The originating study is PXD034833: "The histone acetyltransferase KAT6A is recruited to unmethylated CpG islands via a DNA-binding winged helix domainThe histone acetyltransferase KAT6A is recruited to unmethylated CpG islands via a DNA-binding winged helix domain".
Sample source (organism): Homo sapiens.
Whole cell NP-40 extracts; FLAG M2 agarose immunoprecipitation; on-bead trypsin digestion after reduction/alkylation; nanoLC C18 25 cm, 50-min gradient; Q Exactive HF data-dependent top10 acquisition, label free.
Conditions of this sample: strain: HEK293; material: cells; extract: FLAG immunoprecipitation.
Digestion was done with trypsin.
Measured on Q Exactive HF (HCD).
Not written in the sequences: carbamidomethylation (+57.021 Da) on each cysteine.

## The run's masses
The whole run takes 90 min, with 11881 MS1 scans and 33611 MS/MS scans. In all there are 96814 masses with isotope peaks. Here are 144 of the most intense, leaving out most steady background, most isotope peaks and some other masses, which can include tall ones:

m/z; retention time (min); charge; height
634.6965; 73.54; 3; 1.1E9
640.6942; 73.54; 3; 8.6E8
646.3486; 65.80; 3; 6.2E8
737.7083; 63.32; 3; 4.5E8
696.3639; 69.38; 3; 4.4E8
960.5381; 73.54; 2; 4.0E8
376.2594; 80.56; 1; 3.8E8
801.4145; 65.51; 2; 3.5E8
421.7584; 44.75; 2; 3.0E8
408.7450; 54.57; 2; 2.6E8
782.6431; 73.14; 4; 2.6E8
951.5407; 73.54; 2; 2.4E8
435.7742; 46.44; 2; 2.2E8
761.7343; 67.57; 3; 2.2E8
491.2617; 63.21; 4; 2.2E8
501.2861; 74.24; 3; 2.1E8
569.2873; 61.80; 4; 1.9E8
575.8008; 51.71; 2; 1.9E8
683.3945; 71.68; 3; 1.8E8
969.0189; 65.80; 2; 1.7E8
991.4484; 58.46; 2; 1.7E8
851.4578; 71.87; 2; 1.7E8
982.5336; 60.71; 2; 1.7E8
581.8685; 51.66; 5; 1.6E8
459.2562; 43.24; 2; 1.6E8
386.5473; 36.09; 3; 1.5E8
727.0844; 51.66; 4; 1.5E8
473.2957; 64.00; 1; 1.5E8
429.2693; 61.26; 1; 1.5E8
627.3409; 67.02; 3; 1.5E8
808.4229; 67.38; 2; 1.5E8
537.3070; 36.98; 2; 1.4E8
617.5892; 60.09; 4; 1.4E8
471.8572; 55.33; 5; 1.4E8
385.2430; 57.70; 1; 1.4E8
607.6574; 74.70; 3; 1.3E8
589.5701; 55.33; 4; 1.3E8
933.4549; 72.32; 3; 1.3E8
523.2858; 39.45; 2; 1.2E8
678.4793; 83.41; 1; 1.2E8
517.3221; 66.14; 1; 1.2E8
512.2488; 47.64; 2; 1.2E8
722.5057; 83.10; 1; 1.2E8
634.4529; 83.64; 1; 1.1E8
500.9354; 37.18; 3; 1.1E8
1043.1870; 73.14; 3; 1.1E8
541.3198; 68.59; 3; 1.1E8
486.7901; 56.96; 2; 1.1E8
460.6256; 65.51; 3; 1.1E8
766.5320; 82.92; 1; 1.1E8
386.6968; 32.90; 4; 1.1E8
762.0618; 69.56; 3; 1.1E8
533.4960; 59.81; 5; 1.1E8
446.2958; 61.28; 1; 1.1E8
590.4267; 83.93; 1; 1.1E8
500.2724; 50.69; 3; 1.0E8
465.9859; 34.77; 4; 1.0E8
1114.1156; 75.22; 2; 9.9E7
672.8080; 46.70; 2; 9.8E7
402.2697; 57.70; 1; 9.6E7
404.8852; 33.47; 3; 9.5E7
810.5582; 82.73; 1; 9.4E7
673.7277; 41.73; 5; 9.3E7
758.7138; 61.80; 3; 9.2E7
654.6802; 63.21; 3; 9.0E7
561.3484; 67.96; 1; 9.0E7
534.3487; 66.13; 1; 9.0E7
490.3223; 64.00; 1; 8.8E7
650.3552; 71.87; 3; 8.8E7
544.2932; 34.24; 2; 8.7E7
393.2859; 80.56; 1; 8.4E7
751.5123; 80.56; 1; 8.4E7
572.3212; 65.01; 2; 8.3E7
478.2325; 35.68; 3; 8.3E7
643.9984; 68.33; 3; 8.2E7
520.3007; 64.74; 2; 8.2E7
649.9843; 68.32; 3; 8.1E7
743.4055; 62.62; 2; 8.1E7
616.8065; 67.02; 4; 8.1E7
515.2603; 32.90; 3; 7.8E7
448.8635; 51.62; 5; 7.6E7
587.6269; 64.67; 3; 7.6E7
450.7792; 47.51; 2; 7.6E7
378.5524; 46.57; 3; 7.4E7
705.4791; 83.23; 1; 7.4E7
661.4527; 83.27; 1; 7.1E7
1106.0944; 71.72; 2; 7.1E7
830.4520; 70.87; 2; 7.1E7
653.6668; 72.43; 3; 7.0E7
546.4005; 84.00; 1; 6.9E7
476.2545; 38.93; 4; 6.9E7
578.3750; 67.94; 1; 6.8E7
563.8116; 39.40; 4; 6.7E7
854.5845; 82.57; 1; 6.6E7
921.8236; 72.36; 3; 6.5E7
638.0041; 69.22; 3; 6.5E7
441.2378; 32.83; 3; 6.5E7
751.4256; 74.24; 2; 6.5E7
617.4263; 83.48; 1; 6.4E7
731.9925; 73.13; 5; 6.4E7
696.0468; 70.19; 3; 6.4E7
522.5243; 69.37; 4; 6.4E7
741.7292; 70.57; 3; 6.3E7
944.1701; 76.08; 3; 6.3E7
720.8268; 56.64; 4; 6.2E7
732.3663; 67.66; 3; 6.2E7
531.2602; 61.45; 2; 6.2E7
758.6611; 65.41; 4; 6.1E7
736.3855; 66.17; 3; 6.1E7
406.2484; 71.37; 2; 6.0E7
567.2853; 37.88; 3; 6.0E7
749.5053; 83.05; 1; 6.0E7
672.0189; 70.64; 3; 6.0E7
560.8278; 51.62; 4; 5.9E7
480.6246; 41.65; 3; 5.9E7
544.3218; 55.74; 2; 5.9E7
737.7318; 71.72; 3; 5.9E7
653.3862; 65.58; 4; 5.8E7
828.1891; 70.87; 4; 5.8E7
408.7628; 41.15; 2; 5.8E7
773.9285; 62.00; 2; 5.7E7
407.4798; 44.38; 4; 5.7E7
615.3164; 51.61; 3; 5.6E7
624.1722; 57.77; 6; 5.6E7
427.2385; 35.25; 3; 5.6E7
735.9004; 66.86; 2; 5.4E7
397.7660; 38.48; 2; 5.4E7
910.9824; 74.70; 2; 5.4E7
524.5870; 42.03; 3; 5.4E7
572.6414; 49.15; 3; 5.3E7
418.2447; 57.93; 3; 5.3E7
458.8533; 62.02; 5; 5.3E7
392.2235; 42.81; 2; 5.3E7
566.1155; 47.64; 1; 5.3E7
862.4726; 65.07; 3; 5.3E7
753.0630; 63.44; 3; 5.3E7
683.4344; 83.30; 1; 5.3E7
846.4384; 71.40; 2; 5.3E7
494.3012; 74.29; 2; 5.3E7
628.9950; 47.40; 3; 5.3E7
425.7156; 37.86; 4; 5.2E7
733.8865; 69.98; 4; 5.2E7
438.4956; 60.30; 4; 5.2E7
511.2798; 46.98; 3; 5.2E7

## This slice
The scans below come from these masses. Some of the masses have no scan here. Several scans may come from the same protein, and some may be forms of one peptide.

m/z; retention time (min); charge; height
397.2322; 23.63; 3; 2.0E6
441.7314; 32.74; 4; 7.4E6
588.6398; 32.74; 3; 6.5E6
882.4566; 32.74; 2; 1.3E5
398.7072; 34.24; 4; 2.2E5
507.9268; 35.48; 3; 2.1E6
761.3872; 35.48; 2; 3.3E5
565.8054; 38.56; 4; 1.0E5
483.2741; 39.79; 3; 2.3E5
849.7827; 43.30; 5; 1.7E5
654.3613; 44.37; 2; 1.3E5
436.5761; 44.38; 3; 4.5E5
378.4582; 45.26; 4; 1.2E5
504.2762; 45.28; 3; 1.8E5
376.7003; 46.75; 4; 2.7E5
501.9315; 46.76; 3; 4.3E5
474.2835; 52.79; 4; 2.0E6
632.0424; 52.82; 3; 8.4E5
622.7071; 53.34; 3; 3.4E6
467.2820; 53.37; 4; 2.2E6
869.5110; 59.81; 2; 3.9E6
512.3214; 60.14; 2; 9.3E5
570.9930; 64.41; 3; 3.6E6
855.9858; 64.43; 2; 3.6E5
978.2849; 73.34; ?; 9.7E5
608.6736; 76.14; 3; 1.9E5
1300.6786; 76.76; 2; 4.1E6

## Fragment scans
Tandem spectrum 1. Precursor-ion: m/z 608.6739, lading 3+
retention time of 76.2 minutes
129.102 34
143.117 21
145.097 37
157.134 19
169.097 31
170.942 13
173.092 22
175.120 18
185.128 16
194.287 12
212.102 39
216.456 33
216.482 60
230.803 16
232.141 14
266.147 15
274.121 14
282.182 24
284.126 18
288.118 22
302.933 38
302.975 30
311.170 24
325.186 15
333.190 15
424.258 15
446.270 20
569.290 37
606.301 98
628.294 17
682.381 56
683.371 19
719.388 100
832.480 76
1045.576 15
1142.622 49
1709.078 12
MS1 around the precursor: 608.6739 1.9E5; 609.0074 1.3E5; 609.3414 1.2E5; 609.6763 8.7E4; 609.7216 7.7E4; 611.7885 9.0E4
Explained peaks: {"175.12": "y1", "333.19": "y3", "446.27": "y4", "606.30": "y5", "719.39": "y6", "832.48": "y7", "1045.58": "y9", "1142.62": "y10", "173.09": "b2", "288.12": "b3", "569.29": "b6", "682.38": "b7", "145.10": "a2", "157.13": "internal AI-CO", "169.10": "internal PA", "185.13": "internal AI", "212.10": "internal PN", "274.12": "internal IC", "282.18": "internal PAI", "284.13": "internal ADP", "311.17": "internal PNV", "325.19": "internal LPN", "424.26": "internal LPNV"}
Rank 1: TADPAILPNVLICLASR
Reliability: 0.99
Source protein: Schlafen family member 11 (SLFN11, Q7Z7L1)

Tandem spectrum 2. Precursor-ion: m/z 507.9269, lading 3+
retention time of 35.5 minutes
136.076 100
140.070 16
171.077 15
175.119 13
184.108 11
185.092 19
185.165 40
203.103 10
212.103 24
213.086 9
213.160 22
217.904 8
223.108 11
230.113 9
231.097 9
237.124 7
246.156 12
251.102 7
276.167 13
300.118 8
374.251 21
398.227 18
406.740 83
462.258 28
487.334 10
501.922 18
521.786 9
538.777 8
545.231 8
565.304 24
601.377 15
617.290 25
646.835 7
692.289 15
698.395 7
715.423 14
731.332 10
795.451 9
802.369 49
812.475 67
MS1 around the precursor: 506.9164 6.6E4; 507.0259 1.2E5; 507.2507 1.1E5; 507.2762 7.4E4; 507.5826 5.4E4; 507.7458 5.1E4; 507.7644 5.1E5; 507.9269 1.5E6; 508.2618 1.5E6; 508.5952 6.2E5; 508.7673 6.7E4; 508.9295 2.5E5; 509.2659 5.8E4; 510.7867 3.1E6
Explained peaks: {"175.12": "y1", "246.16": "y2", "374.25": "y3", "487.33": "y4", "601.38": "y5", "715.42": "y6", "812.48": "y7", "406.74": "y7++", "521.79": "y9++", "565.30": "y10++", "646.84": "y11++", "230.11": "b2", "698.40": "y6-NH3", "795.45": "y7-NH3", "398.23": "y7-NH3++", "462.26": "y8-H2O++", "212.10": "b2-H2O", "213.09": "b2-NH3", "692.29": "b6-H2O", "501.92": "parent-H2O+++", "203.10": "internal TE-CO", "223.11": "internal YS-CO", "231.10": "internal TE", "251.10": "internal YS", "136.08": "Imm-Y"}
Rank 1: QTYSTEPNNLKAR
Reliability: 0.99
Source protein: Large ribosomal subunit protein eL28 (RPL28, P46779)

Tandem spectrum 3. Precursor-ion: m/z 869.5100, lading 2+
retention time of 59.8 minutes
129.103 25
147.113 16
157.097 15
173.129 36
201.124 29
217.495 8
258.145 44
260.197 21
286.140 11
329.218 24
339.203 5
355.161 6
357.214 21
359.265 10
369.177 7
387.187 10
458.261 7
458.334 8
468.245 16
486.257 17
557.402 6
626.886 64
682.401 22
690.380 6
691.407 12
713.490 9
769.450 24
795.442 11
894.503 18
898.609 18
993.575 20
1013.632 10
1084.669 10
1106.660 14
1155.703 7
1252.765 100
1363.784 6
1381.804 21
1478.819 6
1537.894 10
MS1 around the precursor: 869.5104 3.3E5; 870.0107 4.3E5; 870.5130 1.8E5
Explained peaks: {"147.11": "y1", "260.20": "y2", "359.27": "y3", "458.33": "y4", "557.40": "y5", "713.49": "y7", "898.61": "y9", "1013.63": "y10", "1084.67": "y11", "1155.70": "y12", "1252.77": "y13", "626.89": "y13++", "1381.80": "y14", "691.41": "y14++", "1537.89": "y16", "769.45": "y16++", "201.12": "b2", "258.15": "b3", "357.21": "b4", "486.26": "b5", "690.38": "b15++", "1478.82": "b16", "129.10": "y1-H2O", "1363.78": "y14-H2O", "682.40": "y14-H2O++", "339.20": "b4-H2O", "468.25": "b5-H2O", "173.13": "a2", "329.22": "a4", "458.26": "a5", "157.10": "internal VG", "286.14": "internal GVE", "355.16": "internal PAAD", "369.18": "internal EPAA"}
Rank 1: TVGVEPAADGKGVVVVIK
Reliability: 0.99
Source protein: Large ribosomal subunit protein eL28 (RPL28, P46779)

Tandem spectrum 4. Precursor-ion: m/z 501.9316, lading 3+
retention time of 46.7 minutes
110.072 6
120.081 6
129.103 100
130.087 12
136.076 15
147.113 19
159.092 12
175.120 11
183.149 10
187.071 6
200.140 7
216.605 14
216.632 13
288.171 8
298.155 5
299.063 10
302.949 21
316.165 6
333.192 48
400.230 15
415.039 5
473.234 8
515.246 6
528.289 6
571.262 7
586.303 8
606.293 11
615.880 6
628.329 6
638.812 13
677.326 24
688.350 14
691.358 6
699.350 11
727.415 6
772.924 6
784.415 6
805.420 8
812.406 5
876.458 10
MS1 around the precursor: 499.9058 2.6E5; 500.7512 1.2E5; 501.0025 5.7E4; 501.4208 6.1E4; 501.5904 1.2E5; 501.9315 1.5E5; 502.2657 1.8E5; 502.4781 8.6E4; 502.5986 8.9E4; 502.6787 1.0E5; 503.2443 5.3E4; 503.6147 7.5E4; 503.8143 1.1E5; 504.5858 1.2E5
Explained peaks: {"147.11": "y1", "333.19": "y2", "606.29": "y5", "677.33": "y6", "805.42": "y7", "876.46": "y8", "638.81": "y12++", "688.35": "y13++", "515.25": "b5", "628.33": "b6", "586.30": "b12++", "129.10": "y1-H2O", "130.09": "y1-NH3", "316.17": "y2-NH3", "159.09": "Imm-W"}
Rank 1: KVGDDIAKATGDWK
Reliability: 0.99
Source protein: Large ribosomal subunit protein uL11 (RPL12, P30050)

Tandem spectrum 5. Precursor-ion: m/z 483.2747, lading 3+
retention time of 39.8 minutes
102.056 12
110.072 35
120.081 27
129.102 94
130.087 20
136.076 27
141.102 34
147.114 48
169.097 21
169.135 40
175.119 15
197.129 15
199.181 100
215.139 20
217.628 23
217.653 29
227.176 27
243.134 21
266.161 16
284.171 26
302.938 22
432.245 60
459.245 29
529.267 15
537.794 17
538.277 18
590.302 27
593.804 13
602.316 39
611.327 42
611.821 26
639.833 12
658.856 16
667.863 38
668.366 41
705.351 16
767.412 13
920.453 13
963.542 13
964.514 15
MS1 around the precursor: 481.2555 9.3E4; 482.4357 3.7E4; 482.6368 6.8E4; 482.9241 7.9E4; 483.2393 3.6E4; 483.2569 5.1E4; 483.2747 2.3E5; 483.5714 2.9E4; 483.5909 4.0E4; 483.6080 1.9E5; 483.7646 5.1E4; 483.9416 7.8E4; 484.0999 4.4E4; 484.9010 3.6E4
Explained peaks: {"147.11": "y1", "284.17": "y2", "963.54": "y8", "611.33": "y10++", "667.86": "y11++", "227.18": "b2", "129.10": "y1-H2O", "130.09": "y1-NH3", "266.16": "y2-H2O", "537.79": "y9-H2O++", "602.32": "y10-H2O++", "658.86": "y11-H2O++", "199.18": "a2", "102.06": "Imm-E", "110.07": "Imm-H", "120.08": "Imm-F", "668.37": "y11++ isotope"}
Rank 1: ILEEGPFHKIHK
Reliability: 0.90
Source protein: Schlafen family member 11 (SLFN11, Q7Z7L1)

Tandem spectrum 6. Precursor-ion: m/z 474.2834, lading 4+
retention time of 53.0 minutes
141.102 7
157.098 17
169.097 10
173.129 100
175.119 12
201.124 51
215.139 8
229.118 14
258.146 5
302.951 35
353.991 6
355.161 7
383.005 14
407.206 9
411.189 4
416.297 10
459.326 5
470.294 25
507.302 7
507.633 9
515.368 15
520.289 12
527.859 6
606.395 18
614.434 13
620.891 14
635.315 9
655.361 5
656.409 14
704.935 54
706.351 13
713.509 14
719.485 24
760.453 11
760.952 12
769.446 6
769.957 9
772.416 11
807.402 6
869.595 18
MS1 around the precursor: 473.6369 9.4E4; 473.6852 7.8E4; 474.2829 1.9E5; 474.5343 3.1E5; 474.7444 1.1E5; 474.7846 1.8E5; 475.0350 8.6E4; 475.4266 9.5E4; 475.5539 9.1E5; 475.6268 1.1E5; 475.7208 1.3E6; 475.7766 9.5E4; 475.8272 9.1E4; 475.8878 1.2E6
Against scan 3, the neutral mass is about 156.10 Da heavier. The peaks in common include that scan's b2 and b3. Shifted by that mass: that scan's y2 to 416.30 (y3 here), y3 to 515.37 (y4 here), y4 to 614.43 (y5 here), y5 to 713.51 (y6 here), y7 to 869.60 (y8 here).
Explained peaks: {"175.12": "y1", "416.30": "y3", "515.37": "y4", "614.43": "y5", "713.51": "y6", "869.60": "y8", "527.86": "y10++", "620.89": "y12++", "656.41": "y13++", "704.94": "y14++", "470.29": "y14+++", "201.12": "b2", "258.15": "b3", "760.45": "y15-H2O++", "760.95": "y15-NH3++", "173.13": "a2", "141.10": "internal PA-CO", "157.10": "internal VG", "169.10": "internal PA", "229.12": "internal VE", "355.16": "internal PAAD"}
Rank 1: TVGVEPAADGKGVVVVIKR
Reliability: 0.99
Source protein: Large ribosomal subunit protein eL28 (RPL28, P46779)

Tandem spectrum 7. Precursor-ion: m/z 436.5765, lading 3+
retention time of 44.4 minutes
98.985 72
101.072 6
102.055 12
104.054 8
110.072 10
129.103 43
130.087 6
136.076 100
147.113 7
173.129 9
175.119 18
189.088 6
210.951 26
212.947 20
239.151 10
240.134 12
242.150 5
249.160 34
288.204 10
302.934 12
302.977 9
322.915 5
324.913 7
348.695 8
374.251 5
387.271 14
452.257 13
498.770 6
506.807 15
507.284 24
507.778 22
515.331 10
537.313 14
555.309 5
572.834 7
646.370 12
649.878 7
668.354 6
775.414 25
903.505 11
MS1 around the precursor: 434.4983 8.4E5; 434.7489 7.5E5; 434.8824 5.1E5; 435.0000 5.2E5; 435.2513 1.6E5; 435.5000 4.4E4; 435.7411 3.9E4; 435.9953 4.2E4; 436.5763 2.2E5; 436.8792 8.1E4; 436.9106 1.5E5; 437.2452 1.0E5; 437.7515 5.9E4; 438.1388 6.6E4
Explained peaks: {"175.12": "y1", "288.20": "y2", "387.27": "y3", "515.33": "y4", "646.37": "y5", "775.41": "y6", "903.51": "y7", "452.26": "y7++", "572.83": "y9++", "507.28": "y8-H2O++", "507.78": "y8-NH3++", "249.16": "a2", "242.15": "internal LQ", "101.07": "Imm-Q", "102.06": "Imm-E", "104.05": "Imm-M", "136.08": "Imm-Y"}
Rank 1: YLQKEMQVIR
Reliability: 0.99
Source protein: Schlafen family member 11 (SLFN11, Q7Z7L1)

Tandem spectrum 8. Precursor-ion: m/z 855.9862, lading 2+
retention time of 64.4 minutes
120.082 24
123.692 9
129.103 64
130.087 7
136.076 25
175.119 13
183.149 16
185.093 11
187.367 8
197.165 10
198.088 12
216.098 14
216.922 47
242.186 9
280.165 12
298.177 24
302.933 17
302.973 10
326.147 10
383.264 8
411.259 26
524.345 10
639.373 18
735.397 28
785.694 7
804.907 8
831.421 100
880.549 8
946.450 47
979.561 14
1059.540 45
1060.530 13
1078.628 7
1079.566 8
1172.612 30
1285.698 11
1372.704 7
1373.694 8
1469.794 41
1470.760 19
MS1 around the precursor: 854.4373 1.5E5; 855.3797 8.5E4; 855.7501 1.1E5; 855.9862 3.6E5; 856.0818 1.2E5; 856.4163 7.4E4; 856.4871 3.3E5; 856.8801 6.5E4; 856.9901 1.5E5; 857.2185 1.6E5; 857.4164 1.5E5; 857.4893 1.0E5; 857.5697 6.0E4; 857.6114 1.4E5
Explained peaks: {"175.12": "y1", "831.42": "y7", "946.45": "y8", "1059.54": "y9", "1172.61": "y10", "1285.70": "y11", "1469.79": "y13", "735.40": "y13++", "242.19": "b2", "383.26": "b7++", "880.55": "b8", "185.09": "internal PS", "280.17": "internal LPS-H2O", "298.18": "internal LPS", "411.26": "internal LPSL", "524.35": "internal PSLLL", "639.37": "internal PSLLLD"}
Rank 1: KLPSLLLDPTEETVR
Reliability: 0.99
Source protein: Transcription factor E2F6 (E2F6, O75461)

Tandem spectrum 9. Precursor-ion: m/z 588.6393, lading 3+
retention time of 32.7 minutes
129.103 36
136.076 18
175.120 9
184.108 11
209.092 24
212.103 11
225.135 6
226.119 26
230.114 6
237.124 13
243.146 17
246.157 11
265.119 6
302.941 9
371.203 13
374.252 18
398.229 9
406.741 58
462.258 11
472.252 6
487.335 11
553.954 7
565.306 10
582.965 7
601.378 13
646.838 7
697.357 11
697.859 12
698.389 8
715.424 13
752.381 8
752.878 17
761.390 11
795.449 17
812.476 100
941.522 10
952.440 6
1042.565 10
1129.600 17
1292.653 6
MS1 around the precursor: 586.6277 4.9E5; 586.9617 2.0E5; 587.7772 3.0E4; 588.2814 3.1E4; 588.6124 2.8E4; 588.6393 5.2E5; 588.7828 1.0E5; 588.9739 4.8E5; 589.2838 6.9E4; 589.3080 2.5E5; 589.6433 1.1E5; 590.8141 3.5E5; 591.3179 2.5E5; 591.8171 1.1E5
Compared with scan 2, this peptide measures about 242.14 Da heavier. Recurring here: that scan's y3, y4, y5, y6, y7, y7++, y10++ and y11++. Shifted by that mass: that scan's b2 to 472.25 (b4 here).
Explained peaks: {"175.12": "y1", "246.16": "y2", "374.25": "y3", "487.34": "y4", "601.38": "y5", "715.42": "y6", "812.48": "y7", "406.74": "y7++", "941.52": "y8", "1042.57": "y9", "1129.60": "y10", "565.31": "y10++", "1292.65": "y11", "646.84": "y11++", "697.36": "y12++", "761.39": "y13++", "243.15": "b2", "371.20": "b3", "472.25": "b4", "952.44": "b8", "698.39": "y6-NH3", "795.45": "y7-NH3", "398.23": "y7-NH3++", "462.26": "y8-H2O++", "752.38": "y13-H2O++", "752.88": "y13-NH3++", "225.14": "b2-H2O", "226.12": "b2-NH3", "582.97": "parent-NH3+++", "184.11": "internal PN-CO", "212.10": "internal PN", "230.11": "internal QT", "237.12": "internal TY-CO", "265.12": "internal TY", "136.08": "Imm-Y", "697.86": "y12++ isotope"}
Rank 1: NKQTYSTEPNNLKAR
Reliability: 0.99
Source protein: Large ribosomal subunit protein eL28 (RPL28, P46779)

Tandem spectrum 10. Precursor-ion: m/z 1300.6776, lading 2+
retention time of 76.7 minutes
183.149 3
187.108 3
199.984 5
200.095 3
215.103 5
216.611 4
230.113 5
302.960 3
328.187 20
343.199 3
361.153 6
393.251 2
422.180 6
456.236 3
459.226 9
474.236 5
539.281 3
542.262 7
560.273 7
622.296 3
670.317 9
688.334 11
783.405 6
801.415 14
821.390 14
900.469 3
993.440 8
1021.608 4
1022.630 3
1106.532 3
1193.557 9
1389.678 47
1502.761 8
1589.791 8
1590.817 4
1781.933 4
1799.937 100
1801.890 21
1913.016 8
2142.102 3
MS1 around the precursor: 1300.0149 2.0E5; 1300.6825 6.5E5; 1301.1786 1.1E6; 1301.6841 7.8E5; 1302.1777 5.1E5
Explained peaks: -
Rank 1: none found

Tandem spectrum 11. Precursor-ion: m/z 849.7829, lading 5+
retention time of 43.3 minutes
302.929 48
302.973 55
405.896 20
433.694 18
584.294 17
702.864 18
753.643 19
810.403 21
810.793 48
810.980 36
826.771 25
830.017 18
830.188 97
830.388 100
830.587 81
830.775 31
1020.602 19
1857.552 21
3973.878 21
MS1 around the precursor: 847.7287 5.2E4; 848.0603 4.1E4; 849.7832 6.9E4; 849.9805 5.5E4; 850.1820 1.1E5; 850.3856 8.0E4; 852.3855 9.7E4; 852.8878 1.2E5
Explained peaks: -
Rank 1: unknown

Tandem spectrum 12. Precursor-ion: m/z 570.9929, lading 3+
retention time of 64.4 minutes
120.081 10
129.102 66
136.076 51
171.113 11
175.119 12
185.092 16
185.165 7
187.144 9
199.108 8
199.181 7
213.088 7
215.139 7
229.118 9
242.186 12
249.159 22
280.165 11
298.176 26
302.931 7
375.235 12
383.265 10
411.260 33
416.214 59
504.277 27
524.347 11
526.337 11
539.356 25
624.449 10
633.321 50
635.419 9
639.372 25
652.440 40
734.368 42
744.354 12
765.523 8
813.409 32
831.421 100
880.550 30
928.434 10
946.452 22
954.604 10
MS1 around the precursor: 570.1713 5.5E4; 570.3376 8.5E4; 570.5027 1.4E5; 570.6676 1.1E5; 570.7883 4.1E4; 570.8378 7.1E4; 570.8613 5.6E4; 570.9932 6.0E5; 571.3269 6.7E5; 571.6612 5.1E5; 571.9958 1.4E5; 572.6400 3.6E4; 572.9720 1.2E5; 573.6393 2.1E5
The same neutral mass as scan 8, at another charge and at about the same time. Recurring here: scan 8's b2, b7++, b8, y1, y7 and y8.
Explained peaks: {"175.12": "y1", "375.24": "y3", "504.28": "y4", "633.32": "y5", "734.37": "y6", "831.42": "y7", "416.21": "y7++", "946.45": "y8", "242.19": "b2", "539.36": "b5", "652.44": "b6", "765.52": "b7", "383.27": "b7++", "880.55": "b8", "813.41": "y7-H2O", "928.43": "y8-H2O", "624.45": "a6", "171.11": "internal PT-CO", "185.09": "internal PS", "199.11": "internal PT", "213.09": "internal DP", "229.12": "internal LD", "280.17": "internal LPS-H2O", "298.18": "internal LPS", "411.26": "internal LPSL", "524.35": "internal PSLLL", "639.37": "internal PSLLLD"}
Rank 1: KLPSLLLDPTEETVR
Reliability: 0.99
Source protein: Transcription factor E2F6 (E2F6, O75461)

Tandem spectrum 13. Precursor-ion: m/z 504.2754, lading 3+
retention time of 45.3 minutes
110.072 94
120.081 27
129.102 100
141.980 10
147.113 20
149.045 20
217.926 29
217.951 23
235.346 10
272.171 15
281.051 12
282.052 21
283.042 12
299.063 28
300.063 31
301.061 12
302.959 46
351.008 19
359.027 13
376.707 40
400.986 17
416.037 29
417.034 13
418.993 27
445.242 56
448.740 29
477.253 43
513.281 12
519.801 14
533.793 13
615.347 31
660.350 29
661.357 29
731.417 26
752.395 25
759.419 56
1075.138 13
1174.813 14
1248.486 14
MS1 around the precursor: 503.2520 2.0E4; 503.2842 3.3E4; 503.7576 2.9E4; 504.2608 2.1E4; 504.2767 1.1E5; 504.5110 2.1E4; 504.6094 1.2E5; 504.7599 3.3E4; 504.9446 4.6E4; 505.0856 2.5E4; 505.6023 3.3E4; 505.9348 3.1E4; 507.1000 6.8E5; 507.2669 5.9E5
Explained peaks: {"147.11": "y1", "445.24": "y5", "615.35": "y7", "376.71": "y8++", "513.28": "b4", "660.35": "b5", "759.42": "b6", "448.74": "b7++", "477.25": "b8++", "533.79": "b9++", "129.10": "y1-H2O", "731.42": "a6", "110.07": "Imm-H", "120.08": "Imm-F"}
Rank 1: NRELFVHGLPGSGK
Reliability: 0.99
Source protein: Schlafen family member 11 (SLFN11, Q7Z7L1) (or a close relative)

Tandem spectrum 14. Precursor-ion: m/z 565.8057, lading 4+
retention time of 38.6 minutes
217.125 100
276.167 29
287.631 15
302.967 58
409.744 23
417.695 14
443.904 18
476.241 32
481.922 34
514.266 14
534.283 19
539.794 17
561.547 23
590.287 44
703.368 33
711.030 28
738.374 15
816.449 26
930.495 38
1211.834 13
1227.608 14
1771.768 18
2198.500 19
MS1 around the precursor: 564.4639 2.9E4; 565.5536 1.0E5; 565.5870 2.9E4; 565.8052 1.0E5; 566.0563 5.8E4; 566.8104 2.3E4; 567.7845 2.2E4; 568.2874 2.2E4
Explained peaks: {"276.17": "y2", "590.29": "y5", "703.37": "y6", "816.45": "y7", "930.50": "y8", "534.28": "y9++", "711.03": "y18+++", "443.90": "b11+++", "481.92": "b12+++"}
Rank 1: KEELRQTVAHHNLLGQETR via the M+1 peak
Reliability: 0.90
Source protein: Cytoplasmic dynein 2 intermediate chain 1 (DYNC2I1, Q8WVS4)

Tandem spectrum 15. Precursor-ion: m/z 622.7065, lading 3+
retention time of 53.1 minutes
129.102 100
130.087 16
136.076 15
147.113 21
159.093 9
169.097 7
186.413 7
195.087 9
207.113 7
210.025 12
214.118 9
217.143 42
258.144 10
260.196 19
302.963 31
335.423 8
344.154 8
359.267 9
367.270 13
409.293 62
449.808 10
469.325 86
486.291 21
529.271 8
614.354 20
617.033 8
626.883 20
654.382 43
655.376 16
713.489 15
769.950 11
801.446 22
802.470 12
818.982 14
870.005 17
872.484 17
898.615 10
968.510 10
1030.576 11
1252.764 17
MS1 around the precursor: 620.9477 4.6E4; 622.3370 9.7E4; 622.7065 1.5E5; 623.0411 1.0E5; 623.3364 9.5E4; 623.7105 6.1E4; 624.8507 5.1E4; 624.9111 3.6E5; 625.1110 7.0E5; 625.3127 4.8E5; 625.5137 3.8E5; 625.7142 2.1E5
Relative to scan 3, the neutral mass is about 128.09 Da heavier. Recurring here: that scan's y1, y2, y3, y7, y9, y13 and y13++. Moved by the same mass: scan 3's b5 to 614.35 (b6 here).
Explained peaks: {"147.11": "y1", "260.20": "y2", "359.27": "y3", "713.49": "y7", "898.62": "y9", "449.81": "y9++", "1252.76": "y13", "626.88": "y13++", "818.98": "y17++", "614.35": "b6", "968.51": "b10", "129.10": "y1-H2O", "130.09": "y1-NH3", "617.03": "parent-NH3+++", "258.14": "internal TVG"}
Rank 1: KTVGVEPAADGKGVVVVIK
Reliability: 0.90
Source protein: Large ribosomal subunit protein eL28 (RPL28, P46779)

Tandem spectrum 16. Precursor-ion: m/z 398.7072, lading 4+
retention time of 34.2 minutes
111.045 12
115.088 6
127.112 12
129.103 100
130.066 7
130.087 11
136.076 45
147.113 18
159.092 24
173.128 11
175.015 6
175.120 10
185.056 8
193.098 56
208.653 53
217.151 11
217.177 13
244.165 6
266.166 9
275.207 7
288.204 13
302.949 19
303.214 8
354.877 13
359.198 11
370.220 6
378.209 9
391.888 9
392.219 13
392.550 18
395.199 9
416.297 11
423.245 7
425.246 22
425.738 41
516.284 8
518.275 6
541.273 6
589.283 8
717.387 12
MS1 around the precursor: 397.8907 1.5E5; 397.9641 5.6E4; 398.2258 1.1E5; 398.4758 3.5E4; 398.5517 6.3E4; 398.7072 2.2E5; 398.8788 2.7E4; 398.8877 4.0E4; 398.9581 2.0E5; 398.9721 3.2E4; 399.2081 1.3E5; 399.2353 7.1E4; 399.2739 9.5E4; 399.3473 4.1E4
Explained peaks: {"147.11": "y1", "303.21": "y2", "416.30": "y3", "208.65": "y3++", "266.17": "y4++", "717.39": "y6", "359.20": "y6++", "423.25": "y7++", "516.28": "y8++", "378.21": "y9+++", "129.10": "y1-H2O", "130.09": "y1-NH3", "159.09": "Imm-W"}
Rank 1: TKDDTWKADDLRK
Reliability: 0.99
Source protein: Cytoplasmic dynein 2 intermediate chain 1 (DYNC2I1, Q8WVS4)

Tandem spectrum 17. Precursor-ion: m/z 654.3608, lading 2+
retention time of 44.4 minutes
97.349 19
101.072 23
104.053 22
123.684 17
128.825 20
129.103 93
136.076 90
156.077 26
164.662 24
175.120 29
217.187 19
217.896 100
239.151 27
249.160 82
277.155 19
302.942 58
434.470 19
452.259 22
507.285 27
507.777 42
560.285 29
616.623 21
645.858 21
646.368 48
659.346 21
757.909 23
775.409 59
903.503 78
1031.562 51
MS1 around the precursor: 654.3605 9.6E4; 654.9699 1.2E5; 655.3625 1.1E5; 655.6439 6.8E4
Same neutral mass as scan 7, in a different charge state and at about the same time. Shared peaks include that scan's y1, y5, y6, y7 and y7++.
Explained peaks: {"175.12": "y1", "646.37": "y5", "775.41": "y6", "903.50": "y7", "452.26": "y7++", "1031.56": "y8", "277.16": "b2", "507.29": "y8-H2O++", "507.78": "y8-NH3++", "249.16": "a2", "101.07": "Imm-Q", "104.05": "Imm-M", "136.08": "Imm-Y"}
Rank 1: YLQKEMQVIR
Reliability: 0.99
Source protein: Schlafen family member 11 (SLFN11, Q7Z7L1)

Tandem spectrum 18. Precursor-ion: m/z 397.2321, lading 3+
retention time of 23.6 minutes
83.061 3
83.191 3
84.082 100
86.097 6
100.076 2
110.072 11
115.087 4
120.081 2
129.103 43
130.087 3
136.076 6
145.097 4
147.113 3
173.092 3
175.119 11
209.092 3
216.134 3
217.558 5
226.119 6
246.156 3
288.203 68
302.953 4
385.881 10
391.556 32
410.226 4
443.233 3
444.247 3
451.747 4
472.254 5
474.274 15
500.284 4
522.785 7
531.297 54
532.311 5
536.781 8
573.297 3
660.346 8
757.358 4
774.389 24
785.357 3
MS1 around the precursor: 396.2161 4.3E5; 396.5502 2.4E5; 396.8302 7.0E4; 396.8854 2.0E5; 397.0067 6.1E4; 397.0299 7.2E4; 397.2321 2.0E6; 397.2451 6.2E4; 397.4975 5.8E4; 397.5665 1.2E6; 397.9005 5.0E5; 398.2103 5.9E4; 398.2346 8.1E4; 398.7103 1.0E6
Explained peaks: {"175.12": "y1", "288.20": "y2", "500.28": "y4", "410.23": "y6++", "474.27": "y7++", "531.30": "y8++", "451.75": "b7++", "522.79": "y8-NH3++", "226.12": "b2-NH3", "443.23": "b7-NH3++", "391.56": "parent-NH3+++", "84.08": "Imm-K-NH3", "86.10": "Imm-L/I", "136.08": "Imm-Y"}
Rank 1: KNKYRPDLR
Reliability: 0.99
Source protein: Large ribosomal subunit protein eL28 (RPL28, P46779)

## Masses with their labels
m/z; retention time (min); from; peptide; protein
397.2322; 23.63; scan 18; KNKYRPDLR; RPL28
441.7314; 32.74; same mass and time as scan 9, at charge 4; NKQTYSTEPNNLKAR; RPL28
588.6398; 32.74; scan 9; NKQTYSTEPNNLKAR; RPL28
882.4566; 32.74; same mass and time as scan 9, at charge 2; NKQTYSTEPNNLKAR; RPL28
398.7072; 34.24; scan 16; TKDDTWKADDLRK; DYNC2I1
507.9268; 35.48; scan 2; QTYSTEPNNLKAR; RPL28
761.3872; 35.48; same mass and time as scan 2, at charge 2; QTYSTEPNNLKAR; RPL28
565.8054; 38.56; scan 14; KEELRQTVAHHNLLGQETR via the M+1 peak; DYNC2I1
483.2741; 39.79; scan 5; ILEEGPFHKIHK; SLFN11
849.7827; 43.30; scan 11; no label; -
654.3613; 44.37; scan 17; YLQKEMQVIR; SLFN11
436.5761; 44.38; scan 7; YLQKEMQVIR; SLFN11
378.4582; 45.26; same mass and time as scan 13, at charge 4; NRELFVHGLPGSGK; SLFN11 (or a close relative)
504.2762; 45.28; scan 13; NRELFVHGLPGSGK; SLFN11 (or a close relative)
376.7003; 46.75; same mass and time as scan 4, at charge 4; KVGDDIAKATGDWK; RPL12
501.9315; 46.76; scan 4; KVGDDIAKATGDWK; RPL12
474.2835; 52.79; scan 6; TVGVEPAADGKGVVVVIKR; RPL28
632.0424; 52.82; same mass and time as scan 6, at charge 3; TVGVEPAADGKGVVVVIKR; RPL28
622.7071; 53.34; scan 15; KTVGVEPAADGKGVVVVIK; RPL28
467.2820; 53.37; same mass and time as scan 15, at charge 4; KTVGVEPAADGKGVVVVIK; RPL28
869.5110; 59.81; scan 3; TVGVEPAADGKGVVVVIK; RPL28
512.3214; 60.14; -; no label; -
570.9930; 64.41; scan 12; KLPSLLLDPTEETVR; E2F6
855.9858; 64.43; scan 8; KLPSLLLDPTEETVR; E2F6
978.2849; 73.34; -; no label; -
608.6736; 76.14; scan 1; TADPAILPNVLICLASR; SLFN11
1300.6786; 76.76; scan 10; no label; -

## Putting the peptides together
- Scans 1, 5, 7, 13 and 17: 4 peptides of Schlafen family member 11 (SLFN11, Q7Z7L1). These scans cover residues 160-171, 592-605, 740-749 and 872-888 of its 901 residues. 1 of the peptides could also come from a close relative.
- Scans 2, 3, 6, 9, 15 and 18: 6 peptides of Large ribosomal subunit protein eL28 (RPL28, P46779). These scans cover residues 21-35, 47-66 and 99-107 of its 137 residues.
- Scans 14 and 16: 2 peptides of Cytoplasmic dynein 2 intermediate chain 1 (DYNC2I1, Q8WVS4). These scans cover residues 8-20 and 131-149 of its 1066 residues.